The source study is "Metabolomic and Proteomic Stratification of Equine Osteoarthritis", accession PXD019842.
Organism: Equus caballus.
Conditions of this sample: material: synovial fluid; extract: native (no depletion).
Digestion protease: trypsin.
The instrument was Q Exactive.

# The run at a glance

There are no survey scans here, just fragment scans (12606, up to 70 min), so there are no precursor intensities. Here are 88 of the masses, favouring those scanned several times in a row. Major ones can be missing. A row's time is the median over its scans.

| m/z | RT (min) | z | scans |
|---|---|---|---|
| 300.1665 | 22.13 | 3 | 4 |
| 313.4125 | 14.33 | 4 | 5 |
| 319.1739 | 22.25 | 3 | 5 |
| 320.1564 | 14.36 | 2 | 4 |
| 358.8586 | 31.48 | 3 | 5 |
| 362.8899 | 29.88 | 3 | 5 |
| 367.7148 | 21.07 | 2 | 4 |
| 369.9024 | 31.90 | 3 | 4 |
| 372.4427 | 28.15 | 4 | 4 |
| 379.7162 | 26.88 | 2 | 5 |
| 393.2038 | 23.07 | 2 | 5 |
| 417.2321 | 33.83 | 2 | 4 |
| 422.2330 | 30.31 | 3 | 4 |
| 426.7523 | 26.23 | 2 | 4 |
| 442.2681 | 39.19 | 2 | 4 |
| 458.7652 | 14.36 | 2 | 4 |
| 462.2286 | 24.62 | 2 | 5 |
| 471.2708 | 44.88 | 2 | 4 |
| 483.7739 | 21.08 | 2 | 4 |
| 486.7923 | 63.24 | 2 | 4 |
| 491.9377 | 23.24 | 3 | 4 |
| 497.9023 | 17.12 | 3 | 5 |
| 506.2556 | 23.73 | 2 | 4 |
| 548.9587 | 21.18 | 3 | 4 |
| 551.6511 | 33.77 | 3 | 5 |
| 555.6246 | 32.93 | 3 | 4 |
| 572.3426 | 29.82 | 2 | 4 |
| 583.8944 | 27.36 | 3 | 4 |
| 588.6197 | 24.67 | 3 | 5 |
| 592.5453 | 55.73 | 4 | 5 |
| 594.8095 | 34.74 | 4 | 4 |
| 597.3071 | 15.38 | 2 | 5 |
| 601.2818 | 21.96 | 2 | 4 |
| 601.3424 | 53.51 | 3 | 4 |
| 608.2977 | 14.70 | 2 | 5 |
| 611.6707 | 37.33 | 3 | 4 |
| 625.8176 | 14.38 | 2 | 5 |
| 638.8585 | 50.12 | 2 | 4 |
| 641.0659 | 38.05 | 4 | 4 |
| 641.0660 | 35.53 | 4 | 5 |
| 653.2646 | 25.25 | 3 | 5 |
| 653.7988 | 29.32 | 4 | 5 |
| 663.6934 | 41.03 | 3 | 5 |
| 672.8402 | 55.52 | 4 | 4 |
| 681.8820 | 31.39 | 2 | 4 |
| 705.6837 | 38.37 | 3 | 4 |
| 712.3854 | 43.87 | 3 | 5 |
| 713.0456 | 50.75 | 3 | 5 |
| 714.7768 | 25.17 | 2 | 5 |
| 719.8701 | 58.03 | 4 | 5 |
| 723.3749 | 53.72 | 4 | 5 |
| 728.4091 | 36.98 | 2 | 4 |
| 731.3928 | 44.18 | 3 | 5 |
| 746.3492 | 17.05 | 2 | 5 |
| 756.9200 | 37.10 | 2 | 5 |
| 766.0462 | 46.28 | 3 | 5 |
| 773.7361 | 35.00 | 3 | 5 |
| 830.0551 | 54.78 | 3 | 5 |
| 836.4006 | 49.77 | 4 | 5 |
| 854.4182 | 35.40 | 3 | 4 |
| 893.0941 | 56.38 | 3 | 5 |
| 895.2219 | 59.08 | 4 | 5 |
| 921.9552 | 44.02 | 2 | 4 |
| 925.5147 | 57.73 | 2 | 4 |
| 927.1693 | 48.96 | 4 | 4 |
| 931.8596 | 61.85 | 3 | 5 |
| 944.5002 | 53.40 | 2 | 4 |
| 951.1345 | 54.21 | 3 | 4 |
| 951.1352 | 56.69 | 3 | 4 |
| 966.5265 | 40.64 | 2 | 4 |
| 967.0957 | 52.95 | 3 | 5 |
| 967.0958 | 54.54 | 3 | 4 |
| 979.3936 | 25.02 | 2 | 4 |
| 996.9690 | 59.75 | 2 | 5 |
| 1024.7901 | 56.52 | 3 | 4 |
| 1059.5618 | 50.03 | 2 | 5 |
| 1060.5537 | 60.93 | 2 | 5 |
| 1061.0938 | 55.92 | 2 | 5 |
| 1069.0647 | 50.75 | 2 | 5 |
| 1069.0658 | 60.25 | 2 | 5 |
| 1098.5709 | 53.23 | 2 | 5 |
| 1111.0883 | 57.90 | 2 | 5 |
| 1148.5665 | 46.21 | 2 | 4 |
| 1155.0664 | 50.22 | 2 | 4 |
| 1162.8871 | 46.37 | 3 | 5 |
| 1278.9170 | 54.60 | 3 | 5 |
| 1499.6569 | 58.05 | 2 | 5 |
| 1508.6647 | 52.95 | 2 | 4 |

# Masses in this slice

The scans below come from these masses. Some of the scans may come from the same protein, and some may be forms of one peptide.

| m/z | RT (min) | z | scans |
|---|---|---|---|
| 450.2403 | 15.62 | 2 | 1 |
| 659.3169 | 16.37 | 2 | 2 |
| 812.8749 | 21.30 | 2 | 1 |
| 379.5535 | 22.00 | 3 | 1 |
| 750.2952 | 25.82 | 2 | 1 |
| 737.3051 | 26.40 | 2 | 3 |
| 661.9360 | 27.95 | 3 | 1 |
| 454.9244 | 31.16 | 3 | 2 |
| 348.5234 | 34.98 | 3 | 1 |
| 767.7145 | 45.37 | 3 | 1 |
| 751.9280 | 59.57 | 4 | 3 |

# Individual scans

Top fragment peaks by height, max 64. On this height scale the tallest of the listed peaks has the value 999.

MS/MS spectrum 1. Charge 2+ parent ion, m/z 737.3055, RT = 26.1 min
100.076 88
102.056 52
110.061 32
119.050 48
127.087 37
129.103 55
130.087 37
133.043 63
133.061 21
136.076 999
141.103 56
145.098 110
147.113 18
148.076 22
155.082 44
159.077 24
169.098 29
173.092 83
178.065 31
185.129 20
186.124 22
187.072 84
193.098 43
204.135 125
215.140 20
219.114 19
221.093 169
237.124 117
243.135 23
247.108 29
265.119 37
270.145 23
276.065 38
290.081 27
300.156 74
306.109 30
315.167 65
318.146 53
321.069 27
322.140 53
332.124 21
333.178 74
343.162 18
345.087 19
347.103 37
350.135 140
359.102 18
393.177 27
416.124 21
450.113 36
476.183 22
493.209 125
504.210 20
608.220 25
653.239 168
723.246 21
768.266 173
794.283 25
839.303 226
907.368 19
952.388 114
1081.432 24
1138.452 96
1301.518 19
Assigned peaks:
- Y immonium, 136.08
- y6, 839.30
- y5, 768.27
- internal YG, 221.09
- y4, 653.24
- internal YGE, 350.14
- y3, 493.21
- internal TY-CO, 237.12
- y7, 952.39
- a2, 145.10
- y9, 1138.45
- internal GE, 187.07
- b2, 173.09
- internal GEL, 300.16
- y2, 333.18
- y2-H2O, 315.17
- C(cam) immonium, 133.04
- y1-H2O, 129.10
- b3-H2O, 318.15
- internal TYG, 322.14
- E immonium, 102.06
- b2-H2O, 155.08
- internal YG-CO, 193.10
- internal DC(cam), 276.07
- internal TY, 265.12
- internal C(cam)E(cam), 347.10
- y1-NH3, 130.09
- internal TY-H2O, 247.11
- internal C(cam)C(cam), 321.07
- b4, 393.18
- y8, 1081.43
- internal GE-CO, 159.08
- internal EL, 243.14
- y3-NH3, 476.18
- internal YGE-H2O, 332.12
- internal LA, 185.13
- internal EL-CO, 215.14
- b5-H2O, 504.21
- y10, 1301.52
- y1, 147.11
Candidates: {"ATYGELADC(cam)C(cam)E(cam)K": "70%"}
Source protein: Albumin (ALB, P35747), if the peptide is right

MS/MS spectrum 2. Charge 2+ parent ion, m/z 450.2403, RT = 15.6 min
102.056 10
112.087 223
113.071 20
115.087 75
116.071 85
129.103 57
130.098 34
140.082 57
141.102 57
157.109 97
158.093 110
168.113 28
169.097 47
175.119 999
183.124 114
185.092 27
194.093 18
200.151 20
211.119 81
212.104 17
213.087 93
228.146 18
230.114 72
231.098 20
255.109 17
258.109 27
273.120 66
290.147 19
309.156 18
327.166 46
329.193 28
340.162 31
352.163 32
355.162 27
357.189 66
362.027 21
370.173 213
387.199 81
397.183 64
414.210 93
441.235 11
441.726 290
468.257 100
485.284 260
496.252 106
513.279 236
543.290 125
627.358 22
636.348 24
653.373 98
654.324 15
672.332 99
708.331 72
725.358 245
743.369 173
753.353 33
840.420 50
Assigned peaks:
- y1, 175.12
- p-NH3²⁺, 441.73
- a5, 485.28
- b7, 725.36
- b5, 513.28
- R-NH3 immonium, 112.09
- y3-NH3, 370.17
- y7, 743.37
- y5, 543.29
- y1-NH3, 158.09
- b5-NH3, 496.25
- y4-H2O, 468.26
- y1-H2O, 157.11
- internal PD, 213.09
- b4, 414.21
- y3, 387.20
- b7-NH3, 708.33
- b3, 357.19
- y2-NH3, 273.12
- b4-NH3, 397.18
- b3-NH3, 340.16
- a3, 329.19
- internal PD-CO, 185.09
- internal P(ox)SG, 258.11
- y2, 290.15
- p-H2O²⁺, 441.24
Candidates: {"RP(ox)SGVPDR": "75%"}
Source protein: a variant or close relative of Immmunoglobulin lambda light chain variable region (IGL, A0A0A1E6K4), if the peptide is right

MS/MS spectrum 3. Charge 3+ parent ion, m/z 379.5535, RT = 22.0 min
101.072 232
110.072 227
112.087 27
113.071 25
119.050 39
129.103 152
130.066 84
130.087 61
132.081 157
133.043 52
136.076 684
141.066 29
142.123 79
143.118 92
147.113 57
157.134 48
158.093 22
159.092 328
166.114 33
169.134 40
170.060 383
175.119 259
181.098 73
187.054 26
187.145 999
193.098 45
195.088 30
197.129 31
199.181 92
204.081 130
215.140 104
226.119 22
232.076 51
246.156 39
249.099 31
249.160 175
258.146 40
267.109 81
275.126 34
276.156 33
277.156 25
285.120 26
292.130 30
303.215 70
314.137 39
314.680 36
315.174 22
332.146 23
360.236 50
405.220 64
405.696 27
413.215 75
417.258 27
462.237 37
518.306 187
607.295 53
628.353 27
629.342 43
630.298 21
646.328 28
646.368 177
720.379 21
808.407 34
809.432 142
Assigned peaks: none made
Candidates: no reliable match

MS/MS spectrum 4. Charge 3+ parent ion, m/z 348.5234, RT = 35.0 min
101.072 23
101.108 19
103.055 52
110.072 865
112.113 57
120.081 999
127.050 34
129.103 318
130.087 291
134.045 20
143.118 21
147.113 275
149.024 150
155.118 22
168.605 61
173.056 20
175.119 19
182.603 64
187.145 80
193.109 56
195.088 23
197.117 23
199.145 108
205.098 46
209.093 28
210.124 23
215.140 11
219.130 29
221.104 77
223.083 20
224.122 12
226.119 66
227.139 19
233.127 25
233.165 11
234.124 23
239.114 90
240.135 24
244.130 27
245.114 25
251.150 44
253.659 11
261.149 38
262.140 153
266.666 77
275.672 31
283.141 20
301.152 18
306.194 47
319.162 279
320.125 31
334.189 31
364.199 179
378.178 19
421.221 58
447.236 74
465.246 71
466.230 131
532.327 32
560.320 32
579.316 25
Assigned peaks:
- F immonium, 120.08
- H immonium, 110.07
- y1-H2O, 129.10
- y1-NH3, 130.09
- y3, 319.16
- y1, 147.11
- b3, 364.20
- y2, 262.14
- y4, 466.23
- a2, 199.15
- internal HT, 239.11
- internal TL-CO, 187.15
- internal HT-H2O, 221.10
- b4-H2O, 447.24
- b4, 465.25
- b3²⁺, 182.60
- internal FG, 205.10
- internal LH, 251.15
- b5-H2O, 560.32
- internal FGD, 320.13
- y2-H2O, 244.13
- b4²⁺, 233.13
- y2-NH3, 245.11
- y5, 579.32
- internal GD, 173.06
- K immonium, 101.11
- b2, 227.14
- y3-H2O, 301.15
- b4-H2O²⁺, 224.12
- internal TL, 215.14
Candidates: {"(+26)-SLHTLFGDK": "90%"}
Source protein: Albumin (ALB, P35747)

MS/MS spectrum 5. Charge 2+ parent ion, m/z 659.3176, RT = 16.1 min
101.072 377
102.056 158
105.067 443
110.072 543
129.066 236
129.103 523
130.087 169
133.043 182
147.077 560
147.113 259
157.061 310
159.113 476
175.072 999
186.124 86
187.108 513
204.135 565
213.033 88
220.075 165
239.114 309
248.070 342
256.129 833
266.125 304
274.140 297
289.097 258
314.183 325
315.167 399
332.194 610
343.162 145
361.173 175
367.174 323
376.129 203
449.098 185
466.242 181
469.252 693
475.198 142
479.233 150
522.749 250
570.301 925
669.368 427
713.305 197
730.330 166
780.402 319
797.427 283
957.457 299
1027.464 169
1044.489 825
Assigned peaks:
- b2, 175.07
- y5, 570.30
- b3-H2O, 256.13
- y9, 1044.49
- y4, 469.25
- y3, 332.19
- y2, 204.14
- a2, 147.08
- H immonium, 110.07
- y1-H2O, 129.10
- y2-NH3, 187.11
- y6, 669.37
- y3-NH3, 315.17
- Q immonium, 101.07
- internal SC(cam), 248.07
- y3-H2O, 314.18
- internal THQ, 367.17
- y7-NH3, 780.40
- b2-H2O, 157.06
- internal TH, 239.11
- internal HQ, 266.13
- y8, 957.46
- b3, 274.14
- y7, 797.43
- y1, 147.11
- internal C(cam)Q, 289.10
- y9²⁺, 522.75
- internal SC(cam)Q, 376.13
- C(cam) immonium, 133.04
- internal QVTH, 466.24
- b4, 361.17
- y1-NH3, 130.09
- y9-NH3, 1027.46
- internal SC(cam)-CO, 220.08
- y8²⁺, 479.23
- b4-H2O, 343.16
- internal VSC(cam)Q, 475.20
- y2-H2O, 186.12
Candidates: {"SSVSC(cam)QVTHQGK": "99%"}
Source protein: a variant or close relative of Immmunoglobulin lambda light chain variable region (IGL, A0A0A1E6K4)

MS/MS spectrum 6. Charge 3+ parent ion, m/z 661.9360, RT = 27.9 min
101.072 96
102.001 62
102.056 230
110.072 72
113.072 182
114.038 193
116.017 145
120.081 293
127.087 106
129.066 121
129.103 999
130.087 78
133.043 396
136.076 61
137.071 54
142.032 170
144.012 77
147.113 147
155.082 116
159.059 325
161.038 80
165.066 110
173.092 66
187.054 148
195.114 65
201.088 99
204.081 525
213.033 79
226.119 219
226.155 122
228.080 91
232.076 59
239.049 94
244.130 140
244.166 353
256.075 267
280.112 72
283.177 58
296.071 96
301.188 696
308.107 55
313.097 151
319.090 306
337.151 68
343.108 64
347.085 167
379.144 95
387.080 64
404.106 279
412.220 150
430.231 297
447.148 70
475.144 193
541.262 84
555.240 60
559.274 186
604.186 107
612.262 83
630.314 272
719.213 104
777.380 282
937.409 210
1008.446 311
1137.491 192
Assigned peaks:
- y1-H2O, 129.10
- y3, 301.19
- internal AC(cam)-CO, 204.08
- C(cam) immonium, 133.04
- y2, 244.17
- a1, 159.06
- y9, 1008.45
- a2, 319.09
- y4, 430.23
- F immonium, 120.08
- y7, 777.38
- b3, 404.11
- y6, 630.31
- E immonium, 102.06
- y8, 937.41
- b4, 475.14
- y10, 1137.49
- y5, 559.27
- b2, 347.09
- y4-H2O, 412.22
- b1, 187.05
- y1, 147.11
- internal DK, 244.13
- y2-H2O, 226.16
- internal GA, 129.07
- internal GP, 155.08
- b5, 604.19
- internal GP-CO, 127.09
- b6, 719.21
- internal AE, 201.09
- internal GA-CO, 101.07
- internal AC(cam)F, 379.14
- y5-H2O, 541.26
- y1-NH3, 130.09
- internal C(cam)F-CO, 280.11
- a4, 447.15
- internal AE-CO, 173.09
- internal AC(cam), 232.08
- y3-H2O, 283.18
- internal C(cam)F, 308.11
Candidates: {"(+26)-C(cam)C(cam)GAEDKEAC(cam)FAEEGPK": "90%"}
Source protein: a variant or close relative of Albumin (ALB, P35747)

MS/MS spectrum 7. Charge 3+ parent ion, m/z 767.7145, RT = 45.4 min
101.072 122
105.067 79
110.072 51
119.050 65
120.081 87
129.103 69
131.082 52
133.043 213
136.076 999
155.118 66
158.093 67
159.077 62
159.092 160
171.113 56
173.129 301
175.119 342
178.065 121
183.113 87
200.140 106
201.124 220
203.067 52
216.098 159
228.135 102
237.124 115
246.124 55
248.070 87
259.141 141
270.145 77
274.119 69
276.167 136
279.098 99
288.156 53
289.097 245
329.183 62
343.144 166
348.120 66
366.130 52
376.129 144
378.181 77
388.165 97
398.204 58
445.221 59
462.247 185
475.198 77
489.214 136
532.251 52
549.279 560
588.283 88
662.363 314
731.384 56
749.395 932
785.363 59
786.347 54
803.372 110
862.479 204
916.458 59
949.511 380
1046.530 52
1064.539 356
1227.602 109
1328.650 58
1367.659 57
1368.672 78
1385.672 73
Assigned peaks:
- Y immonium, 136.08
- y6, 749.40
- y4, 549.28
- y8, 949.51
- y9, 1064.54
- y1, 175.12
- y5, 662.36
- a2, 173.13
- internal C(cam)Q, 289.10
- b2, 201.12
- C(cam) immonium, 133.04
- y7, 862.48
- y3, 462.25
- b3-H2O, 343.14
- W immonium, 159.09
- internal TN, 216.10
- internal SC(cam)Q, 376.13
- y2-NH3, 259.14
- y2, 276.17
- b4, 489.21
- Q immonium, 101.07
- b7, 803.37
- y10, 1227.60
- internal QV-CO, 200.14
- internal QV, 228.14
- internal YD, 279.10
- internal C(cam)QV, 388.17
- b5, 588.28
- internal SC(cam), 248.07
- b2-H2O, 183.11
- y12-H2O+i, 1368.67
- internal SLS-H2O, 270.15
- internal SC(cam)QV, 475.20
- y12, 1385.67
- internal SW, 274.12
- y1-NH3, 158.09
- internal YDS-H2O, 348.12
- internal GT, 159.08
- internal QVT, 329.18
- b7-H2O, 785.36
- y3-NH3, 445.22
- b8, 916.46
- y11, 1328.65
- y12-H2O, 1367.66
- y6-H2O, 731.38
- internal LG, 171.11
- internal SW-CO, 246.12
- b7-NH3, 786.35
- internal SLS, 288.16
- y9-H2O, 1046.53
- internal GT-CO, 131.08
- y4-NH3, 532.25
- internal DS, 203.07
- internal YDS, 366.13
Candidates: {"LSC(cam)QVTNLGTYDSLSISWTR": "99%"}
Source protein: Ig mu chain C region (IGHM, A0A3Q2H908)

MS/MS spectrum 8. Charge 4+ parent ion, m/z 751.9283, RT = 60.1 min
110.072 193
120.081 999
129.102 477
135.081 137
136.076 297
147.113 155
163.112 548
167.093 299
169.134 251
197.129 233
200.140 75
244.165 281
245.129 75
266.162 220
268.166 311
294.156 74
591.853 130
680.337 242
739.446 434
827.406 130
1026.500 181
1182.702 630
Assigned peaks: none made
Candidates: no reliable match

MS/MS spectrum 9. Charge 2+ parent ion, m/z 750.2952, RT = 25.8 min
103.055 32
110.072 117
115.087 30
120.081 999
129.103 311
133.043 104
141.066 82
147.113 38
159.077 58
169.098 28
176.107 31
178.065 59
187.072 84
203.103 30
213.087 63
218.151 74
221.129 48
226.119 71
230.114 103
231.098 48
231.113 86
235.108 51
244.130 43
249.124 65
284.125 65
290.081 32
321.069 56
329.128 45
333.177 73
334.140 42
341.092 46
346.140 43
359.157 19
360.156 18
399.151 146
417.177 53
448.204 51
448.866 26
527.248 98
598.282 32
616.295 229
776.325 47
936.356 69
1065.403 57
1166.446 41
Assigned peaks:
- F immonium, 120.08
- y6, 616.30
- internal PADD, 399.15
- C(cam) immonium, 133.04
- internal PADDK, 527.25
- internal FT-H2O, 231.11
- b2, 187.07
- y2, 218.15
- y3, 333.18
- y8, 936.36
- internal PAD, 284.13
- internal FT, 249.12
- internal TE-H2O, 213.09
- a2, 159.08
- y9, 1065.40
- internal C(cam)C(cam), 321.07
- b4-H2O, 417.18
- y4, 448.20
- internal TE, 231.10
- internal FT-CO, 221.13
- y7, 776.33
- internal C(cam)PA, 329.13
- internal DK, 244.13
- b3, 334.14
- y10, 1166.45
- y6-H2O, 598.28
- internal EC(cam), 290.08
- internal TE-CO, 203.10
- internal PA, 169.10
- internal DDK, 359.16
Candidates: {"ADFTEC(cam)C(cam)PADDKA": "99%"}
Source protein: a variant or close relative of Albumin (ALB, P35747)

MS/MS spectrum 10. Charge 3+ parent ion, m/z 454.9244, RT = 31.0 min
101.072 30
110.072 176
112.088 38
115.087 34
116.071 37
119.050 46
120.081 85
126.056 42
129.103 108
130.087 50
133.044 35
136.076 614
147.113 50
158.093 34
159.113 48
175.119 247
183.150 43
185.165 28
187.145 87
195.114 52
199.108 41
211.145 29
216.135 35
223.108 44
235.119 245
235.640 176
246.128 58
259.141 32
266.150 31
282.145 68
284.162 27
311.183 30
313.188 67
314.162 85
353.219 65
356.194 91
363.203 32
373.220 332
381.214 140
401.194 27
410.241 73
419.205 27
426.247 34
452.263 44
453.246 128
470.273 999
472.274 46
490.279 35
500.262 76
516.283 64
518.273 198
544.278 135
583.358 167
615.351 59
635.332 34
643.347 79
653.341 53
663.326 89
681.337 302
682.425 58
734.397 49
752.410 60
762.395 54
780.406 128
Assigned peaks:
- y4, 470.27
- Y immonium, 136.08
- y3, 373.22
- b6, 681.34
- y1, 175.12
- b2, 235.12
- b5, 518.27
- H immonium, 110.07
- y4²⁺, 235.64
- y5, 583.36
- internal PPSV, 381.21
- internal PPSVY, 544.28
- y4-NH3, 453.25
- b7, 780.41
- y3-NH3, 356.19
- b6-H2O, 663.33
- b3-H2O, 314.16
- internal PPSVYV, 643.35
- b5-H2O, 500.26
- internal PPS, 282.15
- a7, 752.41
- y6, 682.43
- b7-H2O, 762.40
- a6, 653.34
- internal PP, 195.11
- y4-H2O, 452.26
- internal LP-CO, 183.15
- internal PT, 199.11
- R-NH3 immonium, 112.09
- a5, 490.28
- y1-NH3, 158.09
- y2-NH3, 259.14
- internal PSV-H2O, 266.15
- internal LP, 211.15
- b4, 419.21
- b4-H2O, 401.19
- internal PSV, 284.16
Candidates: {"HPPSVYVLPPTR": "99%"}
Source protein: Ig mu chain C region (IGHM, A0A3Q2H908)

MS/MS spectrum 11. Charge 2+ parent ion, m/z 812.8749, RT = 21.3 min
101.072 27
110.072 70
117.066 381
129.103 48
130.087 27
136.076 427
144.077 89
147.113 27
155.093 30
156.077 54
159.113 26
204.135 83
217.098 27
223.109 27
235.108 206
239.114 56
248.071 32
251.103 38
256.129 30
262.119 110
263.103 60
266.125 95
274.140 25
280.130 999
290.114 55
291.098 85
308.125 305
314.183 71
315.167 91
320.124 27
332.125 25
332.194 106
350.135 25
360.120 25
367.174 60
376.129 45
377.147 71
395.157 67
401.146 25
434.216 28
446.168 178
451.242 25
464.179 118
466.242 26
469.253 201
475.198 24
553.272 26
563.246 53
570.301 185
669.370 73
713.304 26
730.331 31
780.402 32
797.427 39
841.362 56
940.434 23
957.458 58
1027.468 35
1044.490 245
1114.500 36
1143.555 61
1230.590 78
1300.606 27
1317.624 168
Against scan 5, this peptide measures about 307.11 Da heavier. Shared peaks include scan 5's y2, y3, y4, y5, y6, y7, y8 and y9.
Assigned peaks:
- a2, 280.13
- Y immonium, 136.08
- a1, 117.07
- b2, 308.13
- y9, 1044.49
- y4, 469.25
- y5, 570.30
- y12, 1317.62
- b4-H2O, 464.18
- y3, 332.19
- internal HQ, 266.13
- y3-NH3, 315.17
- y2, 204.14
- y11, 1230.59
- y6, 669.37
- y3-H2O, 314.18
- b3-H2O, 377.15
- H immonium, 110.07
- b3, 395.16
- y10, 1143.56
- internal THQ, 367.17
- y8, 957.46
- internal TH, 239.11
- b2-H2O, 290.11
- b5-H2O, 563.25
- y1-H2O, 129.10
- internal SC(cam)Q, 376.13
- y7, 797.43
- internal YS, 251.10
- y9-NH3, 1027.47
- y7-NH3, 780.40
- internal SC(cam), 248.07
- internal SSV-H2O, 256.13
- y12-NH3, 1300.61
- y1-NH3, 130.09
- internal YS-CO, 223.11
- Q immonium, 101.07
- y1, 147.11
- y5-NH3, 553.27
- internal QVTH, 466.24
- y4-H2O, 451.24
- internal SSV, 274.14
- internal VSC(cam)Q, 475.20
- y8-NH3, 940.43
Candidates: {"(cam)-SYSSVSC(cam)QVTHQGK": "65%"}
Source protein: a variant or close relative of Immmunoglobulin lambda light chain variable region (IGL, A0A0A1E6K4), if the peptide is right

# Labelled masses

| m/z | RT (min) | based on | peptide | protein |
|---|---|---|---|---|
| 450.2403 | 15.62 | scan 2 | RP(ox)SGVPDR (uncertain) | a variant or close relative of IGL, if the peptide is right |
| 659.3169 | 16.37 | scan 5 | SSVSC(cam)QVTHQGK | a variant or close relative of IGL |
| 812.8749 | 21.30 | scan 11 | (cam)-SYSSVSC(cam)QVTHQGK (uncertain) | a variant or close relative of IGL, if the peptide is right |
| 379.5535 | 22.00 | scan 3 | unknown | - |
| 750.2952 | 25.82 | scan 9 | ADFTEC(cam)C(cam)PADDKA | a variant or close relative of ALB |
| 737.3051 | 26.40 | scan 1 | ATYGELADC(cam)C(cam)E(cam)K (uncertain) | ALB, if the peptide is right |
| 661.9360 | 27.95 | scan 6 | (+26)-C(cam)C(cam)GAEDKEAC(cam)FAEEGPK | a variant or close relative of ALB |
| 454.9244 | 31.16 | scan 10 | HPPSVYVLPPTR | IGHM |
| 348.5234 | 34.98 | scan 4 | (+26)-SLHTLFGDK | ALB |
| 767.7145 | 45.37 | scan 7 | LSC(cam)QVTNLGTYDSLSISWTR | IGHM |
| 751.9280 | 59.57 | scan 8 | unknown | - |

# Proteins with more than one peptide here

- Scans 4, 6 and 9: 3 peptides of Albumin (ALB, P35747) or of its close relatives. Scan 1 may belong here too.
- Scans 7 and 10: 2 peptides of Ig mu chain C region (IGHM, A0A3Q2H908). These scans cover residues 369-388 and 454-465 of its 601 residues.